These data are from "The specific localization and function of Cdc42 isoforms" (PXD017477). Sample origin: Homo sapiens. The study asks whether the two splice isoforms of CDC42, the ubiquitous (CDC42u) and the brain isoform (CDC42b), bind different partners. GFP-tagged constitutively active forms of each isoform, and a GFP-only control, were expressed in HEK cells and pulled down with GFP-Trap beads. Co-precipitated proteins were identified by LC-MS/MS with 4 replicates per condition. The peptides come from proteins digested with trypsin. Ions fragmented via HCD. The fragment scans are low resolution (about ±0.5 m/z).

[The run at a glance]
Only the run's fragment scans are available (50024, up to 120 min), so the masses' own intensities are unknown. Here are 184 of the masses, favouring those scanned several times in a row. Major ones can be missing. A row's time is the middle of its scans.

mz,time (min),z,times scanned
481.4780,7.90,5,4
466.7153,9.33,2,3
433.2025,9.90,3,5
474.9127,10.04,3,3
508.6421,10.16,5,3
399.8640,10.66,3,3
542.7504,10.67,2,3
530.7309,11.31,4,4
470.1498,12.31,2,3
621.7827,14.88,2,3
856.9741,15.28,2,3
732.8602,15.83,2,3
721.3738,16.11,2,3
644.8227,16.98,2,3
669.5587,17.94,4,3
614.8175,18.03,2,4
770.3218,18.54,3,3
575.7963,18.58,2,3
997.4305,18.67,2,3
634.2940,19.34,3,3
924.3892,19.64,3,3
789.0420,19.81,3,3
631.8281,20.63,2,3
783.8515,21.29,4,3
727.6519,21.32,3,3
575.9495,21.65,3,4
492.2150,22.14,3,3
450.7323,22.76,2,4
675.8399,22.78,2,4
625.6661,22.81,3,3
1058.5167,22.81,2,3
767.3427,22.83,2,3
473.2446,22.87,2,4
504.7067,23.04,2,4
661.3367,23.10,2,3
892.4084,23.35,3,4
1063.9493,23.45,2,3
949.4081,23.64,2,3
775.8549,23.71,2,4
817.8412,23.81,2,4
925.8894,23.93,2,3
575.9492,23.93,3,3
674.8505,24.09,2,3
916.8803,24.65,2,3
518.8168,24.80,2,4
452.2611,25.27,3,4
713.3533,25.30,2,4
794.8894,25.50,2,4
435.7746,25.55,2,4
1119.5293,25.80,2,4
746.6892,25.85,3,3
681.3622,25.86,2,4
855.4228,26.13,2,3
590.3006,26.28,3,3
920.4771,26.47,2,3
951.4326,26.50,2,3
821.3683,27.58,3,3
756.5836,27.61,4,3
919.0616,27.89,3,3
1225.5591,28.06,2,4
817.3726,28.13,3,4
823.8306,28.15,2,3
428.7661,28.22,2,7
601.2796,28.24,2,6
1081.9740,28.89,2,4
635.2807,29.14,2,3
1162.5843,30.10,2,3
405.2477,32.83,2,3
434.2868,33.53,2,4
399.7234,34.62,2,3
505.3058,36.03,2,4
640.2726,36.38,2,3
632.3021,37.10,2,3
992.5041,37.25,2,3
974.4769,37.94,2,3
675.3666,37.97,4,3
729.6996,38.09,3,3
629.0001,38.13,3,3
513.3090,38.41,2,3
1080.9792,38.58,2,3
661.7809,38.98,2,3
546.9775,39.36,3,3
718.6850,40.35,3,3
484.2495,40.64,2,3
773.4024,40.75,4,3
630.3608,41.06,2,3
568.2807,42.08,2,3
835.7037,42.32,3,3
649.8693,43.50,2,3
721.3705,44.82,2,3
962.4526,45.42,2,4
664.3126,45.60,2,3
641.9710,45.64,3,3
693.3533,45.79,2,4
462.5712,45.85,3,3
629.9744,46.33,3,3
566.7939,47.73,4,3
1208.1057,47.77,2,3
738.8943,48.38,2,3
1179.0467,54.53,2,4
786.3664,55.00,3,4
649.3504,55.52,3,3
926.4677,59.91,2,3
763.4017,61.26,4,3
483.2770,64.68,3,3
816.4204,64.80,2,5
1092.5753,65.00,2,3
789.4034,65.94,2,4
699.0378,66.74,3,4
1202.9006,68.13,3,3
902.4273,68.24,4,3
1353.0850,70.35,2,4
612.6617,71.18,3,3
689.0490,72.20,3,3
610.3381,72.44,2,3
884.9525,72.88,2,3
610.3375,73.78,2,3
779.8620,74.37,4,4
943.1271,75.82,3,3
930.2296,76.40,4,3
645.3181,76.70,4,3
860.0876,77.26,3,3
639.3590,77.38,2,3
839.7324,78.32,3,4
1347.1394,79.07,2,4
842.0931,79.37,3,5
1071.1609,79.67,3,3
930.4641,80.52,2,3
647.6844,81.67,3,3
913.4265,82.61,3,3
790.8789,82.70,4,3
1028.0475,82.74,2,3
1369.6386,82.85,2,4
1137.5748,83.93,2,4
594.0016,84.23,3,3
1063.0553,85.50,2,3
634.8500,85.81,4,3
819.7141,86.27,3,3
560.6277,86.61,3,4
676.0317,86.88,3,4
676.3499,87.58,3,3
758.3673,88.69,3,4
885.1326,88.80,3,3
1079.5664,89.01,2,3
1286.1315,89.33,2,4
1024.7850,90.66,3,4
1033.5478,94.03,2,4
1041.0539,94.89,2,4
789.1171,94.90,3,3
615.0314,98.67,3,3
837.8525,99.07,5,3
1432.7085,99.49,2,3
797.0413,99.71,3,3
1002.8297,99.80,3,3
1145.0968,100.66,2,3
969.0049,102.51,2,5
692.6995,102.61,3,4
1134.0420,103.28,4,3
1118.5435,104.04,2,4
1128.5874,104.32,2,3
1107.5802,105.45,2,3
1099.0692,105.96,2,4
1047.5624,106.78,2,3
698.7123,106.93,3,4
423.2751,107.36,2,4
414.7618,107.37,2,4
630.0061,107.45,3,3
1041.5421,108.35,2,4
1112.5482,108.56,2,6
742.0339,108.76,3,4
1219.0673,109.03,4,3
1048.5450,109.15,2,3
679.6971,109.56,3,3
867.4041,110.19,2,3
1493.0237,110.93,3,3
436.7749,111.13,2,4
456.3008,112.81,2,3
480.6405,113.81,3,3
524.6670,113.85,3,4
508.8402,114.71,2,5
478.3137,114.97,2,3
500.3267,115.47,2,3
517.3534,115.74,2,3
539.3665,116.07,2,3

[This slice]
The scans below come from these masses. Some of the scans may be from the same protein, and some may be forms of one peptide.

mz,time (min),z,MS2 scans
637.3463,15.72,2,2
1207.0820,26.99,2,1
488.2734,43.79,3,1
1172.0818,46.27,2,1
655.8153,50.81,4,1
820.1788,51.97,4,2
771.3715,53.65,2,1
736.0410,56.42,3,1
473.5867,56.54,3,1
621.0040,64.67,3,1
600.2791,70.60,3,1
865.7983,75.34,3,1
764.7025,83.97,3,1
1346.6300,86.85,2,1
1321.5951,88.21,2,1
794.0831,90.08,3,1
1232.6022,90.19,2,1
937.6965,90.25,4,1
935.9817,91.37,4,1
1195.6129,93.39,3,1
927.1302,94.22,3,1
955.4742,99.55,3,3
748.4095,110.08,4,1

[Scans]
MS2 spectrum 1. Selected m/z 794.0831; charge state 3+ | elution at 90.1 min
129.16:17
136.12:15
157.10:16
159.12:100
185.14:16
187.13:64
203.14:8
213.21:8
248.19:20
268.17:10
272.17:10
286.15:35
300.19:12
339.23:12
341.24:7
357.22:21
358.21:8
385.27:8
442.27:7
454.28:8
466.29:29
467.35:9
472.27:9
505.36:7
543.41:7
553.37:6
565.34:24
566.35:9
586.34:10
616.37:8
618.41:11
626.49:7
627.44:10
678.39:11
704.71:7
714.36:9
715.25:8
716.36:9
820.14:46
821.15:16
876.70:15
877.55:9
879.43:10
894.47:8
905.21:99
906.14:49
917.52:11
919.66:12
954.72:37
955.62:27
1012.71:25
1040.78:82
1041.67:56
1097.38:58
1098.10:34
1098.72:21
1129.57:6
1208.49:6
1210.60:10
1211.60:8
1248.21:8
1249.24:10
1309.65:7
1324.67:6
Hits:
1) SVLGDVGITEVFSDRADLSGITK with an M+1 precursor (40%)
Identified fragments: 159.12 is a2+; 905.21 is y17++; 1040.78 is y20++; 187.13 is b2+; 1097.38 is y21++; 820.14 is y15++; 954.72 is y18++; 286.15 is b6++; 357.22 is b4+; 248.19 is y2+; 129.16 is y1-H2O+; 876.70 is y16++; 339.23 is b4-H2O+; 300.19 is b3+; 618.41 is y6+; 272.17 is a3+; 472.27 is b5+; 716.36 is y7-NH3+; 454.28 is b5-H2O+; 1309.65 is y12+; 704.71 is y13++; 543.41 is a6+; 505.36 is y5+; 553.37 is b6-H2O+

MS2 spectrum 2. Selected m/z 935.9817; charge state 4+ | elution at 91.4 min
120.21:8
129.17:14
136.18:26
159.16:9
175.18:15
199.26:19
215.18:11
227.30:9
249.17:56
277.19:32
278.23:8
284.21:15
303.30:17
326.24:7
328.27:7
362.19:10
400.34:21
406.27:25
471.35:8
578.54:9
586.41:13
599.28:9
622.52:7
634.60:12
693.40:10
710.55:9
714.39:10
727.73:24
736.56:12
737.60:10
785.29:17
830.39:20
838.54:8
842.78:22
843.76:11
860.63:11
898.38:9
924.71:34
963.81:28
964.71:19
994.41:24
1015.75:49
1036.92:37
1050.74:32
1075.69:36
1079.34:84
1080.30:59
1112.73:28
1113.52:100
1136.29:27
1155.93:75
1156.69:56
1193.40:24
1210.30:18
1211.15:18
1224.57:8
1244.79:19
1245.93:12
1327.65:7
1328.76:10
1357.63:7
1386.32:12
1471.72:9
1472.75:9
Hits:
1) LYELDGLREGPIDLGACNQDDWISAVRPVIEKR (90%)
Identified fragments: 1079.34 is y19++; 1155.93 is y31+++; 249.17 is a2+; 1036.92 is y28+++; 1050.74 is y18++; 277.19 is b2+; 963.81 is y16++; 1112.73 is y30+++; 136.18 is immonium Y; 406.27 is b3+; 1193.40 is y21++; 842.78 is y14++; 1210.30 is y32+++; 303.30 is y2+; 785.29 is y13++; 175.18 is y1+; 736.56 is b13++; 1328.76 is b24-H2O++ or a12+; 159.16 is immonium W; 1472.75 is b13+ M+1; 1471.72 is b13+; 622.52 is b11++

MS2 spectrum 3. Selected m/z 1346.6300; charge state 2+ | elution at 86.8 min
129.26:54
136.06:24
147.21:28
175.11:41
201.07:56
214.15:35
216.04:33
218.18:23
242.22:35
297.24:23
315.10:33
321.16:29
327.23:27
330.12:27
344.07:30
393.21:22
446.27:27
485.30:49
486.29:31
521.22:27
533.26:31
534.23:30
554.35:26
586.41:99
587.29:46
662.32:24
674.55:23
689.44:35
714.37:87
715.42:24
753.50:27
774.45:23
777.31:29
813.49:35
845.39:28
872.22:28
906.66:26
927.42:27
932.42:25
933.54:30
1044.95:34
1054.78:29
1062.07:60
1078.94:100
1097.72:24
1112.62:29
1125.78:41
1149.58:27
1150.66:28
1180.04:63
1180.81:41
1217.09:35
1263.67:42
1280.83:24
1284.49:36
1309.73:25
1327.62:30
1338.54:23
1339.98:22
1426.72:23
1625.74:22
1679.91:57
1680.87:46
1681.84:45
Hits:
1) QLAEEPMDTDQGNSMLSAIQSEVAK (90%)
Identified fragments: 1263.67 is y12+; 242.22 is b2+; 689.44 is y13++; 214.15 is a2+; 533.26 is y5+; 1112.62 is b10-H2O+; 845.39 is y8+; 147.21 is y1+; 446.27 is y4+; 554.35 is b5-NH3+; 932.42 is y9+; 218.18 is y2+; 774.45 is y7+

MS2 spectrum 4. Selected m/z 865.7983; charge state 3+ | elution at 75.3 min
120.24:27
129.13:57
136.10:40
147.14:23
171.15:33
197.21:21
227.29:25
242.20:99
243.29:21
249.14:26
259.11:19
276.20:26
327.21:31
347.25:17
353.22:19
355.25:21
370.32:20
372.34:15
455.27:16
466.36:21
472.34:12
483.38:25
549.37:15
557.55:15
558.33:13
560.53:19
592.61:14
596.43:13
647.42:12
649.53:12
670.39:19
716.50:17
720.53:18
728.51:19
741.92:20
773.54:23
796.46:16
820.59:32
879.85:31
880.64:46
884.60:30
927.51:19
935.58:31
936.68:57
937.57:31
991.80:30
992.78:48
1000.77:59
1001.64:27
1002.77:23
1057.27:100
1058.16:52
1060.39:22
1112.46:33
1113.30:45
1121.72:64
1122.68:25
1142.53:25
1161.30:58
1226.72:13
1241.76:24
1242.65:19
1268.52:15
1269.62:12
Hits:
1) IGALQLQLSQLHEQCSSLEKELK (90%)
Identified fragments: 1057.27 is y18++; 242.20 is b3+ or y2-H2O+; 1000.77 is y17++; 129.13 is y1-H2O+; 936.68 is y16++; 171.15 is b2+; 879.85 is y15++; 483.38 is b5+; 1241.76 is y22++; 147.14 is y1+; 466.36 is b5-NH3+; 355.25 is b4+; 927.51 is y16-H2O++; 259.11 is y4++; 455.27 is a5+; 596.43 is b6+; 647.42 is y11++

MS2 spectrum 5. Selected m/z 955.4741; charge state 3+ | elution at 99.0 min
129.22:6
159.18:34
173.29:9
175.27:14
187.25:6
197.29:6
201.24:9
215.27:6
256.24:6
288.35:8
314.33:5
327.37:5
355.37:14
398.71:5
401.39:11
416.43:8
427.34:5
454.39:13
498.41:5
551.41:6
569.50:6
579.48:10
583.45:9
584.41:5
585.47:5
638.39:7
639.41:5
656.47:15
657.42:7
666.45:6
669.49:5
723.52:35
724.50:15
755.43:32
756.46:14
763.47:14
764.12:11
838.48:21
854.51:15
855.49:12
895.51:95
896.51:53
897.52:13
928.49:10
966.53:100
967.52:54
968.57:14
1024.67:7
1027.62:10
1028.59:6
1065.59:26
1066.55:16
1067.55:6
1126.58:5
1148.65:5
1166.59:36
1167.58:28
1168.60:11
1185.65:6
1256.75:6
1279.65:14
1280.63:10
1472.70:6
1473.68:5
Hits: unknown

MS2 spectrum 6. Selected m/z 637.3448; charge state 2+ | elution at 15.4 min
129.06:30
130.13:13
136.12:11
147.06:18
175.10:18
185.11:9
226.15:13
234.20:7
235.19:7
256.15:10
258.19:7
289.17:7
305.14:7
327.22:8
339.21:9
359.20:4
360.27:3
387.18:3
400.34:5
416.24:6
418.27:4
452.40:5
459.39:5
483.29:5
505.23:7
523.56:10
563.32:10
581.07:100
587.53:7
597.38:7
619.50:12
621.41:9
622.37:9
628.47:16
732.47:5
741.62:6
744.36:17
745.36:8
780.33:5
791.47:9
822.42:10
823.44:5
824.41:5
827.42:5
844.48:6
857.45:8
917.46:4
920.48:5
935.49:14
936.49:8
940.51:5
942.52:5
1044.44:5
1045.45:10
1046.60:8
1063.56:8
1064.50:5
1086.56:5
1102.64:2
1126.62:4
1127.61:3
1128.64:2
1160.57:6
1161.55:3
Hits:
1) IPQLMKEEASK (99%)
Identified fragments: 581.07 is y10++; 129.06 is y1-H2O+; 147.06 is y1+; 628.47 is parent-H2O++; 935.49 is y8+; 822.42 is y7+; 1045.45 is y9-H2O+; 563.32 is y5+; 339.21 is b3+; 936.49 is y8+ M+1; 1063.56 is y9+; 305.14 is y3+; 234.20 is y2+; 416.24 is y4-H2O+; 1160.57 is y10+; 1064.50 is y9+ M+1; 452.40 is b4+; 917.46 is y8-H2O+; 1161.55 is y10+ M+1; 1127.61 is b10+; 1128.64 is b10+ M+1

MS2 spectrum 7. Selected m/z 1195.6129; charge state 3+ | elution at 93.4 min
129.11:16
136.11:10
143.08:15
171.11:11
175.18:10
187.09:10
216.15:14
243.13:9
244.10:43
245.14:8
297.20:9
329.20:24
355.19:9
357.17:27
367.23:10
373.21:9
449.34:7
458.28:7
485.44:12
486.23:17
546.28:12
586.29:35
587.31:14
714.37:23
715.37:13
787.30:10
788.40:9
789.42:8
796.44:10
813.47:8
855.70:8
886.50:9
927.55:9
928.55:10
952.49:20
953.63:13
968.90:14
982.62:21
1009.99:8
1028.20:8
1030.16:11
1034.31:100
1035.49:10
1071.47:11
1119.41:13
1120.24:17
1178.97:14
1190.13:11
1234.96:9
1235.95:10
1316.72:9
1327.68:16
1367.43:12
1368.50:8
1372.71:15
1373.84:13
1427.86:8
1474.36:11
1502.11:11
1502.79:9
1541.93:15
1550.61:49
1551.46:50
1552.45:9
Hits:
1) DAGIEPGPDTYLALLNAYAEKGDIDHVKQTLEK (90%)
Identified fragments: 1034.31 is y28+++; 1550.61 is y28++; 244.10 is b3+; 357.17 is b4+; 329.20 is a4+; 982.62 is y8+; 486.23 is b5+; 129.11 is y1-H2O+; 216.15 is a3+; 1178.97 is y21++ or b23-H2O++; 1367.43 is y24++; 1502.11 is y27++; 1030.16 is y18++; 136.11 is immonium Y; 928.55 is y16-H2O++; 187.09 is b2+; 1316.72 is y23++; 458.28 is a5+

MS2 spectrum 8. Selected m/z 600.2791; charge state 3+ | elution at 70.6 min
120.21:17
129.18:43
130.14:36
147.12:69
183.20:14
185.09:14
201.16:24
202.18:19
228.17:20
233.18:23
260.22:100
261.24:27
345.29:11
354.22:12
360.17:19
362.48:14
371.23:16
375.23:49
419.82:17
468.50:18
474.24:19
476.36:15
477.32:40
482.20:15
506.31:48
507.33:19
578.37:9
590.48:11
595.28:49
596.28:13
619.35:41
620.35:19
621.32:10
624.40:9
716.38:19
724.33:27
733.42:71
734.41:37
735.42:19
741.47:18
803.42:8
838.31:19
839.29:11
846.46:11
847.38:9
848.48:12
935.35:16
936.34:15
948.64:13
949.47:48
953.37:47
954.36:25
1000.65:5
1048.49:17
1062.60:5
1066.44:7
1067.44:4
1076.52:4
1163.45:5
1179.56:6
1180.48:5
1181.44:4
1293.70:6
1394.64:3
Hits:
1) NLHDDSCYCKVNFIK (90%)
Identified fragments: 260.22 is y2+; 147.12 is y1+; 375.23 is y6++; 595.28 is b5+; 129.18 is y1-H2O+; 228.17 is b2+; 620.35 is y5+; 120.21 is immonium F; 183.20 is b3++; 596.28 is b5+ M+1; 590.48 is b10++; 1179.56 is b10+; 1180.48 is b10+ M+1

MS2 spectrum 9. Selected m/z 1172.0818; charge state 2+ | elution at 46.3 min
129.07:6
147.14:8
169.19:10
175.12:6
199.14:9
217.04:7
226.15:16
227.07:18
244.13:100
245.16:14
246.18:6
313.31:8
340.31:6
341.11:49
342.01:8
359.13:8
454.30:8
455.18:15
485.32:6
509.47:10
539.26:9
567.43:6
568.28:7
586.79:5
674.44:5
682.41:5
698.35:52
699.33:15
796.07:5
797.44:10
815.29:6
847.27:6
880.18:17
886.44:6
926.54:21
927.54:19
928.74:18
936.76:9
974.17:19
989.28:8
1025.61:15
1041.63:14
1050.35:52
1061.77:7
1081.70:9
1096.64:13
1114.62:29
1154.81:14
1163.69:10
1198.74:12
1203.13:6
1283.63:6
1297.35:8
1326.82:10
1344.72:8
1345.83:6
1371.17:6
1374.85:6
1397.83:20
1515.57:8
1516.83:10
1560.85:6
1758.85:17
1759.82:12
Hits:
1) LMPENPTYAETAVEVPNKDPK (99%)
Identified fragments: 244.13 is y2+; 1050.35 is y19++; 698.35 is y6+; 341.11 is y3-H2O+; 926.54 is y8+; 1397.83 is y13+; 227.07 is b2-H2O+ or y2-NH3+; 1758.85 is y16+; 880.18 is y16++; 226.15 is y2-H2O+; 1025.61 is y9+; 699.33 is y6+ M+1; 245.16 is b2+; 1096.64 is y10+; 1759.82 is y16+ M+1; 797.44 is y7+; 1326.82 is y12+; 359.13 is y3+; 147.14 is y1+; 217.04 is a2+; 568.28 is b5-NH3+; 1560.85 is y14+; 129.07 is y1-H2O+; 567.43 is b5-H2O+; 682.41 is b6+

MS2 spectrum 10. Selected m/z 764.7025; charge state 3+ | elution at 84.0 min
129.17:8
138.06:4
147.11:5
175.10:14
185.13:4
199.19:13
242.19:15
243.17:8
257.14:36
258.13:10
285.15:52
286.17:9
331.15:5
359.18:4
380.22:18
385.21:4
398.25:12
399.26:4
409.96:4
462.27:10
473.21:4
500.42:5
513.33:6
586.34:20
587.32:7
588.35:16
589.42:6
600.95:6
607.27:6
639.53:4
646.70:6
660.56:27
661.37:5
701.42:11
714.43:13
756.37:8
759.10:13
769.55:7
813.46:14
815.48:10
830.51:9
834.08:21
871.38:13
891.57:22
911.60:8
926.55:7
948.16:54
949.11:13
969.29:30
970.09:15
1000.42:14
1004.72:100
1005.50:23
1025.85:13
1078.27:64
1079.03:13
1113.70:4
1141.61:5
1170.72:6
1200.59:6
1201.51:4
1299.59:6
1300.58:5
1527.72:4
Hits:
1) HFILDECDKMLEQLDMRR (90%)
Identified fragments: 1004.72 is y16++; 1078.27 is y17++; 948.16 is y15++; 285.15 is b2+; 257.14 is a2+; 660.56 is y10++; 891.57 is y14++; 834.08 is y13++; 380.22 is b3-H2O+; 175.10 is y1+; 759.10 is parent-H2O+++; 398.25 is b3+; 462.27 is y3+; 769.55 is y12++; 513.33 is y12+++; 331.15 is y2+; 399.26 is b3+ M+1; 409.96 is y6++

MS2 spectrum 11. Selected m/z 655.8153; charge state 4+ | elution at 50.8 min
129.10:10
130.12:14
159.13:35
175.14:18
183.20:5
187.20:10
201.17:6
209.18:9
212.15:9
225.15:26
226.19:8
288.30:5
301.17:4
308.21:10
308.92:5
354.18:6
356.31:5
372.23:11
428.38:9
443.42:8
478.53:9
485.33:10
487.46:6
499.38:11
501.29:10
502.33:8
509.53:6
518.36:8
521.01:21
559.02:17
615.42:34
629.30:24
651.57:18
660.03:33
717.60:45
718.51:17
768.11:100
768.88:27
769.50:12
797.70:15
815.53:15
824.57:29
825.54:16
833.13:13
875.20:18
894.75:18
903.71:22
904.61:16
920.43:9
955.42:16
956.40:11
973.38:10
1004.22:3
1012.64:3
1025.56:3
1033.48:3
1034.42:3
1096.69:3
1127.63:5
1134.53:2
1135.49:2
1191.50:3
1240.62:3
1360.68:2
Hits:
1) SHFEQWGTLTDCVVMRDPNTKR (90%)
Identified fragments: 768.11 is y13++; 717.60 is y12++; 159.13 is immonium W; 615.42 is y5+; 660.03 is y11++; 824.57 is y14++; 225.15 is b2+; 629.30 is b5+; 903.71 is y16++; 875.20 is y15++; 175.14 is y1+; 559.02 is y9++; 955.42 is b8-H2O+; 815.53 is b6+ or y14-H2O++; 372.23 is b3+; 501.29 is b4+; 308.21 is y5++; 973.38 is b8+; 518.36 is y4+; 509.53 is y8++; 354.18 is b3-H2O+; 487.46 is b8++

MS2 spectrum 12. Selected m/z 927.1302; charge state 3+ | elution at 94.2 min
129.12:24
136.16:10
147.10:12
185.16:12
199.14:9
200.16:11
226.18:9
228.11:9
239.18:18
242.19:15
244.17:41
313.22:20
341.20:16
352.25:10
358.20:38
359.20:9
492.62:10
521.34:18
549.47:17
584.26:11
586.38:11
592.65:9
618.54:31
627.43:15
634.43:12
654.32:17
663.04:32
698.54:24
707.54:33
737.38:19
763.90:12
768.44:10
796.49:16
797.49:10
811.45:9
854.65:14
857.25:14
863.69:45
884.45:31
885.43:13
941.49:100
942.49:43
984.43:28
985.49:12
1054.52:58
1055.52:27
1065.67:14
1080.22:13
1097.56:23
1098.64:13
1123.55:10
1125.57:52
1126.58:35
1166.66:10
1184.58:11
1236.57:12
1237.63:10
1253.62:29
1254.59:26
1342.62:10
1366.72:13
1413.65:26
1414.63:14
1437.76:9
Hits:
1) THISSQNSELSSAALQALGFCLYNPK (90%)
Identified fragments: 941.49 is y8+; 1054.52 is y9+; 1125.57 is y10+; 863.69 is b17++; 942.49 is y8+ M+1; 244.17 is y2+; 358.20 is y3+; 1126.58 is y10+ M+1; 707.54 is b14++; 663.04 is b13-H2O++; 884.45 is y7+; 1253.62 is y11+; 984.43 is b9+; 1055.52 is y9+ M+1; 1413.65 is b14+; 698.54 is b14-H2O++; 129.12 is y1-H2O+; 1097.56 is b10+; 737.38 is y6+; 239.18 is b2+; 521.34 is y4+; 549.47 is b10++; 654.32 is b6+; 341.20 is y3-NH3+; 627.43 is y11++ or b12-H2O++; 854.65 is b17-H2O++; 1414.63 is b14+ M+1; 1098.64 is b10+ M+1; 1366.72 is y12+; 885.43 is y7+ M+1; 985.49 is b9+ M+1; 147.10 is y1+; 763.90 is b15++; 634.43 is y5+; 1236.57 is y11-NH3+; 1184.58 is b11+; 136.16 is immonium Y; 768.44 is b7+; 1342.62 is b13+; 352.25 is b3+; 1237.63 is y11-NH3+ M+1; 359.20 is y3+ M+1; 1437.76 is y13+; 226.18 is y2-H2O+

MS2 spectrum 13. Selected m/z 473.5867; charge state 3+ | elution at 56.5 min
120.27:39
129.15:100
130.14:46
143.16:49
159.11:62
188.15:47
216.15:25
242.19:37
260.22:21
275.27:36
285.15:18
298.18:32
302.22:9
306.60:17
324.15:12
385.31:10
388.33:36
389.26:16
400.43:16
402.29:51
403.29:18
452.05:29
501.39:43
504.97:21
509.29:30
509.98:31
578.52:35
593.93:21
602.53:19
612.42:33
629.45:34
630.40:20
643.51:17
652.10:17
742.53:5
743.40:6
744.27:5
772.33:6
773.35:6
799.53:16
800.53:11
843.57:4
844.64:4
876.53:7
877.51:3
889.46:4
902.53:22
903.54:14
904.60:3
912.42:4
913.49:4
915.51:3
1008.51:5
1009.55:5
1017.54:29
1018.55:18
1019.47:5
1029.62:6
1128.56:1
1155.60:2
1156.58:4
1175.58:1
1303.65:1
Hits:
1) NTWDCGLQILKK (90%)
Identified fragments: 129.15 is y1-H2O+; 159.11 is immonium W; 402.29 is b3+; 188.15 is a2+; 501.39 is y4+; 388.33 is y3+; 275.27 is y2+; 629.45 is y5+; 612.42 is y5-NH3+; 509.29 is y9++; 1017.54 is y9+; 452.05 is y8++; 216.15 is b2+; 902.53 is y8+; 602.53 is y10++; 1018.55 is y9+ M+1; 403.29 is b3+ M+1; 799.53 is y7+; 400.43 is y7++; 903.54 is y8+ M+1; 772.33 is b7-H2O+; 742.53 is y6+

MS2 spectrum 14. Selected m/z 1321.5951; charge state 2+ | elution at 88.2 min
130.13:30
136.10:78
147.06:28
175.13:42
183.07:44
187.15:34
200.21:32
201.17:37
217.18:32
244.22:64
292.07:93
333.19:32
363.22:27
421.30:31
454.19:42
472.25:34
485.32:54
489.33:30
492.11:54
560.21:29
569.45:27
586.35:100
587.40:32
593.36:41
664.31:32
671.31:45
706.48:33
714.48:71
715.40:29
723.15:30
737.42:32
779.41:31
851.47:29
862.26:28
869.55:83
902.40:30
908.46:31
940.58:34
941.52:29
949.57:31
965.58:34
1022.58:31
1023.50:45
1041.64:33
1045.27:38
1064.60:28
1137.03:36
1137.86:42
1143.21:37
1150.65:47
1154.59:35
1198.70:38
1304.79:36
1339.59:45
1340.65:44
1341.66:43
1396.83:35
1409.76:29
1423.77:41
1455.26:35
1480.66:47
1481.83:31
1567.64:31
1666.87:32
Hits:
1) YQAEINDLENLGEMGSGTCGQVWK (90%)
Identified fragments: 292.07 is b2+; 492.11 is b4+; 1339.59 is y13+; 1340.65 is y13+ M+1; 965.58 is y9+; 333.19 is y2+; 1022.58 is y10+; 560.21 is y4+; 147.06 is y1+; 363.22 is b3+

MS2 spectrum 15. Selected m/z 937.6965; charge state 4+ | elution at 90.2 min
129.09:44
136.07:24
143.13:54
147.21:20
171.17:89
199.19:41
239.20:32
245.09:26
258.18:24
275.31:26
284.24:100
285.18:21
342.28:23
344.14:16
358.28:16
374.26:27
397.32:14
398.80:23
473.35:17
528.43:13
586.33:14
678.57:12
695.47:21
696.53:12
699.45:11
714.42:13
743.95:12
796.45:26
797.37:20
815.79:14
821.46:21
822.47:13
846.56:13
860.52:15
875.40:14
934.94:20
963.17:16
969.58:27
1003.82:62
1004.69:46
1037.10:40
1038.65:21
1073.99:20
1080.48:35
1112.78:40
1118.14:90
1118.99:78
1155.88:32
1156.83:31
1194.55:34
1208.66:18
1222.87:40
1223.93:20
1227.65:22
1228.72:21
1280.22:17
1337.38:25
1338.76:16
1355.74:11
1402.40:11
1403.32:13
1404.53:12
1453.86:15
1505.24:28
Hits:
1) AVLIDEVCTMNDGPHSALYTMMKDQYANYVVQK (90%)
Identified fragments: 284.24 is b3+; 1118.14 is y29+++; 171.17 is b2+; 1003.82 is y26+++; 143.13 is a2+; 129.09 is y1-H2O+; 199.19 is b4++; 1112.78 is y9+; 1222.87 is y21++; 1194.55 is y20++; 1155.88 is y30+++; 374.26 is y3+; 796.45 is y20+++; 275.31 is y2+; 1337.38 is y23++; 136.07 is immonium Y; 258.18 is y2-NH3+; 1227.65 is y10+; 821.46 is y7+; 1228.72 is y10+ M+1; 147.21 is y1+; 1280.22 is y22++; 473.35 is y4+; 1338.76 is y11-NH3+; 397.32 is b4+; 815.79 is y21+++; 822.47 is y7+ M+1; 743.95 is y12++; 678.57 is y11++; 1355.74 is y11+

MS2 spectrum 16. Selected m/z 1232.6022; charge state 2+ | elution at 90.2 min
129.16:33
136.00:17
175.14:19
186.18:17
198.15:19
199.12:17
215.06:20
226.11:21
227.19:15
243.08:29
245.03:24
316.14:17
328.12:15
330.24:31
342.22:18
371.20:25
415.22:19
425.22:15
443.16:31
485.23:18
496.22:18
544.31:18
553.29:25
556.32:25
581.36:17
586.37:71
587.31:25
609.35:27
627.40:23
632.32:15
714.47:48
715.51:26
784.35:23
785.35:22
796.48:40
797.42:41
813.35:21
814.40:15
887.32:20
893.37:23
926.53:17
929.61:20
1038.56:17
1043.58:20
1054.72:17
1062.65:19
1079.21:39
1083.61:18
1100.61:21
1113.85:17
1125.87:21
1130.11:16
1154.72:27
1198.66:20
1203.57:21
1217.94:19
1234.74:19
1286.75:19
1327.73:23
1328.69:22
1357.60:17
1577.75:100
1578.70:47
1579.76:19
Hits:
1) TLDLLAMEPGMVNGETESSTAGLK (90%)
Identified fragments: 1577.75 is y16+; 1578.70 is y16+ M+1; 1079.21 is y11+; 129.16 is y1-H2O+; 330.24 is b3+; 443.16 is b4+; 243.08 is y2-NH3+; 609.35 is b6-H2O+; 1154.72 is b11-H2O+; 371.20 is y4-NH3+; 556.32 is b5+; 627.40 is b6+; 893.37 is y9+; 215.06 is b2+; 887.32 is b8+; 415.22 is a4+; 425.22 is b4-H2O+

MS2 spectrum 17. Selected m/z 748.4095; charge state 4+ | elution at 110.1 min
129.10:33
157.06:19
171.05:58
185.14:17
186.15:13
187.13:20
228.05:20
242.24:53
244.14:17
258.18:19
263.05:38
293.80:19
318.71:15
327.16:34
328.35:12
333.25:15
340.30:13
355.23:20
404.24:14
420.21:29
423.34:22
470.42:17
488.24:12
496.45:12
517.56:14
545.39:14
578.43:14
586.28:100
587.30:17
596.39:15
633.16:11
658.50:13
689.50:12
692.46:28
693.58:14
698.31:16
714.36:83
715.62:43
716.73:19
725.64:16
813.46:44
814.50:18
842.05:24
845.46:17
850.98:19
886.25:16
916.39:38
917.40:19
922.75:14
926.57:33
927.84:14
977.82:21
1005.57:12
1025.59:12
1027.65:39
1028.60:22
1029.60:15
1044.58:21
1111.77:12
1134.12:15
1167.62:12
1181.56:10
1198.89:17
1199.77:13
Hits:
1) LGALLQEAVGAREPSIDLLQAFVEHWK (99%)
Identified fragments: 171.05 is b2+; 242.24 is b3+; 916.39 is y7+; 129.10 is y1-H2O+; 842.05 is y14++ or y22+++; 423.34 is y6++; 1044.58 is y8+; 355.23 is b4+; 917.40 is y7+ M+1; 845.46 is y6+; 470.42 is y3+; 698.31 is y5+; 333.25 is y2+; 596.39 is b6+; 578.43 is b6-H2O+; 1005.57 is b11-H2O+

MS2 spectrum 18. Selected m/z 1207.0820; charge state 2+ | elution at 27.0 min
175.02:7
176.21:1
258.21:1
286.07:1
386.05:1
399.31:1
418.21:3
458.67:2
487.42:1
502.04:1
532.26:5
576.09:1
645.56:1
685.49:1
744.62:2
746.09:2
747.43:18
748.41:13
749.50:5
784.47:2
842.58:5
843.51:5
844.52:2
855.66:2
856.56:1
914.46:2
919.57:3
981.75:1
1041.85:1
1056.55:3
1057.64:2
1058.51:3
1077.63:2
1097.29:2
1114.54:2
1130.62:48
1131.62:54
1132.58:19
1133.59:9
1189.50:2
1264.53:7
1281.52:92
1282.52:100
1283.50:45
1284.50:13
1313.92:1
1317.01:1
Hits:
1) RHILIHTGEKPFECDICDMR (60%)
Identified fragments: 1282.52 is b11+; 1131.62 is y9+; 1283.50 is b11+ M+1; 1132.58 is y9+ M+1; 175.02 is y1+; 843.51 is a7+; 1114.54 is y9-NH3+

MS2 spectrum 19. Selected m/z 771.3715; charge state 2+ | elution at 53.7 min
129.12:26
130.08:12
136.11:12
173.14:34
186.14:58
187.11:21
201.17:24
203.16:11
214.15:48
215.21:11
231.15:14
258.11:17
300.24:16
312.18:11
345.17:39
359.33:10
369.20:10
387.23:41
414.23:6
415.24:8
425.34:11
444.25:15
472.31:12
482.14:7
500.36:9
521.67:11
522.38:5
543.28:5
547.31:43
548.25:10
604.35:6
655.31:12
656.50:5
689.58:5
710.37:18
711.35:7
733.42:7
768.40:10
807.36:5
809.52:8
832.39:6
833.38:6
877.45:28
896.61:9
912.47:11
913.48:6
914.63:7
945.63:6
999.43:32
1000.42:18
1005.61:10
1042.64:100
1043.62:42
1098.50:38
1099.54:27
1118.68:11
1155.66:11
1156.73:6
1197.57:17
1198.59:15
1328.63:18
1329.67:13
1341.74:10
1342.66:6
Hits:
1) NVMVVSCVYPSSEK (90%)
Identified fragments: 186.14 is a2+; 214.15 is b2+; 547.31 is y5+; 345.17 is b3+; 1098.50 is y10+; 999.43 is y9+; 1099.54 is y10+ M+1; 129.12 is y1-H2O+; 1328.63 is y12+; 710.37 is y6+; 1000.42 is y9+ M+1; 258.11 is y2-H2O+; 1197.57 is y11+; 444.25 is b4+; 1198.59 is y11+ M+1; 1329.67 is y12+ M+1; 136.11 is immonium Y; 912.47 is y8+; 548.25 is y5+ M+1; 500.36 is y9++; 809.52 is y7+; 733.42 is b7+; 711.35 is y6+ M+1; 832.39 is b8+; 913.48 is y8+ M+1; 543.28 is b5+

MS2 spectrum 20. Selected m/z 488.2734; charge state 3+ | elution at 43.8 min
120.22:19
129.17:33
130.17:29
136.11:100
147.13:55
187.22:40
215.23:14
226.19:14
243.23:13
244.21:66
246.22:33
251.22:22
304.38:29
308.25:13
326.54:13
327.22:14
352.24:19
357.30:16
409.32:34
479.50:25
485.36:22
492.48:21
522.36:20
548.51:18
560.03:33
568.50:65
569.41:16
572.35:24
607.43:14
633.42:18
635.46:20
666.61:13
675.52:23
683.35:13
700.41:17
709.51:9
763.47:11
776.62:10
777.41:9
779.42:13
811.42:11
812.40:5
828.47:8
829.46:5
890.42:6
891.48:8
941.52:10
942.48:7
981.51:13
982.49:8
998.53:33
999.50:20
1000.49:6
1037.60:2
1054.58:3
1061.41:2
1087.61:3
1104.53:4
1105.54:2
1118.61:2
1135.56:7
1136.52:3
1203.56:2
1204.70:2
Hits:
1) LTLHGLQQYYVK (99%)
Identified fragments: 136.11 is immonium Y; 568.50 is y9++; 147.13 is y1+; 187.22 is a2+; 409.32 is y3+; 246.22 is y2+; 129.17 is y1-H2O+; 998.53 is y8+; 572.35 is y4+; 675.52 is y11++; 522.36 is b5+; 635.46 is b6+; 999.50 is y8+ M+1; 700.41 is y5+; 215.23 is b2+; 981.51 is y8-NH3+; 666.61 is y11-H2O++; 683.35 is y5-NH3+; 811.42 is y6-NH3+; 763.47 is b7+; 941.52 is y7+; 828.47 is y6+; 891.48 is b8+; 982.49 is y8-NH3+ M+1; 1135.56 is y9+; 942.48 is y7+ M+1; 829.46 is y6+ M+1; 812.40 is y6-NH3+ M+1; 1054.58 is b9+; 1136.52 is y9+ M+1; 1118.61 is y9-NH3+; 1037.60 is b9-NH3+

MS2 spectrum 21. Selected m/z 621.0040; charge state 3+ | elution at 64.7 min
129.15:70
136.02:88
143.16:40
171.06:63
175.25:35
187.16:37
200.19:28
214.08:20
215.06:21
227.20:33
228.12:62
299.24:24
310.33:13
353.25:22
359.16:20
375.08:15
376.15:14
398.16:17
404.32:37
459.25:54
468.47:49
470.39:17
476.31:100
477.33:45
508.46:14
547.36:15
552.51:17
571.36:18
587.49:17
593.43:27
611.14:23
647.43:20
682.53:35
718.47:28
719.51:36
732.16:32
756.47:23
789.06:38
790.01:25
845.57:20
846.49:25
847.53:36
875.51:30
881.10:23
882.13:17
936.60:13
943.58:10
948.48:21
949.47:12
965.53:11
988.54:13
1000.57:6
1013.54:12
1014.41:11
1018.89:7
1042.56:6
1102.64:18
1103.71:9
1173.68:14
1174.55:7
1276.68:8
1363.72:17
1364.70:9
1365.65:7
Hits:
1) VALNVSCANLLDKDIGSK with an M+1 precursor (90%)
Identified fragments: 129.15 is y1-H2O+; 171.06 is b2+; 143.16 is a2+; 789.06 is y15++; 404.32 is y4+; 682.53 is y13++; 732.16 is y14++; 875.51 is y8+; 881.10 is y17++; 647.43 is y6+; 845.57 is y16++; 1102.64 is y10+; 398.16 is b4+; 587.49 is y11++; 1363.72 is y13+; 1173.68 is y11+; 988.54 is y9+; 1364.70 is y13+ M+1; 1103.71 is y10+ M+1; 1276.68 is y12+; 1174.55 is y11+ M+1

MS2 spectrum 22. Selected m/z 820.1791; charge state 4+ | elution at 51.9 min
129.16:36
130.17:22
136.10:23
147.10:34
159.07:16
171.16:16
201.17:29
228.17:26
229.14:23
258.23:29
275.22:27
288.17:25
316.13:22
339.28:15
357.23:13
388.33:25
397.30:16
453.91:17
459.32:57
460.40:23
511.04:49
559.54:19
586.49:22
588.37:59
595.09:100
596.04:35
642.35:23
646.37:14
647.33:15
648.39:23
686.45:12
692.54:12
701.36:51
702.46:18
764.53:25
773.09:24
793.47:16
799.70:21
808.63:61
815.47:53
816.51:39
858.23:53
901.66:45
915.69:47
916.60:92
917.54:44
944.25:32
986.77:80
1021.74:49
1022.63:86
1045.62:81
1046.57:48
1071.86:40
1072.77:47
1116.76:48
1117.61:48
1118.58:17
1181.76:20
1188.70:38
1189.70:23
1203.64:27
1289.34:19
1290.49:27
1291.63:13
Hits:
1) KKPTPIQLNPAPDGSAVN(deam)GTSSAETNLEALQK (50%)
2) KKPTPIQLN(deam)PAPDGSAVNGTSSAETNLEALQK (35%)
3) KKPTPIQLNPAPDGSAVNGTSSAETN(deam)LEALQK (15%)
Localization is not certain.
Identified fragments for the leading candidate: 595.09 is b11++; 916.60 is y8+; 1045.62 is y9+; 808.63 is b16++; 588.37 is y5+; 459.32 is y4+; 815.47 is y7+; 858.23 is b17++; 701.36 is y6+; 511.04 is b9++; 1046.57 is y9+ M+1; 1116.76 is y10+; 915.69 is b18++; 917.54 is y8+ M+1; 1188.70 is b11+; 129.16 is y1-H2O+ or b2++; 147.10 is y1+; 944.25 is b19++; 258.23 is y2-NH3+; 275.22 is y2+; 1203.64 is y11+; 228.17 is b4++; 388.33 is y3+; 773.09 is b15++; 648.39 is b6-NH3+; 1189.70 is b11+ M+1; 460.40 is y4+ M+1; 799.70 is b16-H2O++; 1181.76 is b24++; 1289.34 is b26++; 559.54 is b10++; 702.46 is y6+ M+1; 453.91 is b8++; 793.47 is b7+; 397.30 is b7++

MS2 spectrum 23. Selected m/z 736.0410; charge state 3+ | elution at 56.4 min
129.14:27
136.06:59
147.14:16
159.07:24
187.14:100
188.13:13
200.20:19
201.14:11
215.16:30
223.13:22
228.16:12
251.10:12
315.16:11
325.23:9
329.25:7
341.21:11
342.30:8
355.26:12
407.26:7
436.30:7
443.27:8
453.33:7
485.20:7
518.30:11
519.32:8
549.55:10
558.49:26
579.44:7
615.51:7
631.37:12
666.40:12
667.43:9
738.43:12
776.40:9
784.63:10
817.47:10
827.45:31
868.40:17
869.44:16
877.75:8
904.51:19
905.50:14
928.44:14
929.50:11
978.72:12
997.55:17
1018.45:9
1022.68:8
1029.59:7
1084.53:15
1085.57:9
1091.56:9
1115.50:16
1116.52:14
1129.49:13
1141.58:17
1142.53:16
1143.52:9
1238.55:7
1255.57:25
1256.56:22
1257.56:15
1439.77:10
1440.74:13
Hits:
1) YSTTWKPLNPNSWLYHAK (99%)
Identified fragments: 136.06 is immonium Y; 129.14 is y1-H2O+; 558.49 is y9++; 159.07 is immonium W; 223.13 is a2+; 904.51 is y7+; 200.20 is y2-H2O+; 147.14 is y1+; 1115.50 is y9+; 905.50 is y7+ M+1; 1116.52 is y9+ M+1; 928.44 is y15++; 978.72 is y16++; 631.37 is y5+; 251.10 is b2+; 355.26 is y3+; 518.30 is y4+; 784.63 is y13++; 1439.77 is y12+; 817.47 is y6+; 1091.56 is b9+; 1018.45 is y8+; 877.75 is y14++; 615.51 is y10++; 453.33 is b4+; 579.44 is y14-H2O+++

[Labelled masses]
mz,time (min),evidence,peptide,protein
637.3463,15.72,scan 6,IPQLMKEEASK,LTN1
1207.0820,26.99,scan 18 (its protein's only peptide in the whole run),RHILIHTGEKPFECDICDMR (uncertain),"ZNF740, if the peptide is right (rests on one peptide)"
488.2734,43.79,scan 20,LTLHGLQQYYVK,DDX39B (or a close relative)
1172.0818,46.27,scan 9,LMPENPTYAETAVEVPNKDPK,LTN1
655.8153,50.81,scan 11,SHFEQWGTLTDCVVMRDPNTKR,HNRNPA1 (or a close relative)
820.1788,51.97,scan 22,KKPTPIQLNPAPDGSAVN(deam)GTSSAETNLEALQK (site uncertain),MAP2K1
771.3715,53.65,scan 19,NVMVVSCVYPSSEK,PPP4R2
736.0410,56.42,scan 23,YSTTWKPLNPNSWLYHAK,DCAF16
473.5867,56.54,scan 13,NTWDCGLQILKK,SLC25A1
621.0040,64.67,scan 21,VALNVSCANLLDKDIGSK with an M+1 precursor,CPNE3
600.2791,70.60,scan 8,NLHDDSCYCKVNFIK,OSBPL3
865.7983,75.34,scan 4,IGALQLQLSQLHEQCSSLEKELK,RUFY1
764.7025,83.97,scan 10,HFILDECDKMLEQLDMRR,DDX39B
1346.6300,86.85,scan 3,QLAEEPMDTDQGNSMLSAIQSEVAK,a variant or close relative of UCHL5
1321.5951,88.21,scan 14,YQAEINDLENLGEMGSGTCGQVWK,MAP2K7
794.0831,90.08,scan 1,SVLGDVGITEVFSDRADLSGITK with an M+1 precursor (only a guess),"SERPINA1 of Bos taurus, a contaminant, if the peptide is right"
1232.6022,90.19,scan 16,TLDLLAMEPGMVNGETESSTAGLK,INTS8
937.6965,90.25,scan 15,AVLIDEVCTMNDGPHSALYTMMKDQYANYVVQK,PUM1
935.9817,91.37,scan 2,LYELDGLREGPIDLGACNQDDWISAVRPVIEKR,UCHL5
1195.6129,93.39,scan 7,DAGIEPGPDTYLALLNAYAEKGDIDHVKQTLEK,LRPPRC
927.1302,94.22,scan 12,THISSQNSELSSAALQALGFCLYNPK,RIF1
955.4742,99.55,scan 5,not assigned,-
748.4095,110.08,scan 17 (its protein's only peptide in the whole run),LGALLQEAVGAREPSIDLLQAFVEHWK,FHIP2B (rests on one peptide)

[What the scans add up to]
- Scans 2 and 3: 2 peptides of Ubiquitin carboxyl-terminal hydrolase isozyme L5 (UCHL5, Q9Y5K5) or of its close relatives.
- Scans 6 and 9: 2 peptides of E3 ubiquitin-protein ligase listerin (LTN1, O94822). These scans cover residues 286-296 and 1519-1539 of its 1766 residues.
- Scans 10 and 20: 2 peptides of Spliceosome RNA helicase DDX39B (DDX39B, Q13838). These scans cover residues 192-209 and 257-268 of its 428 residues. 1 of the peptides could also come from a close relative.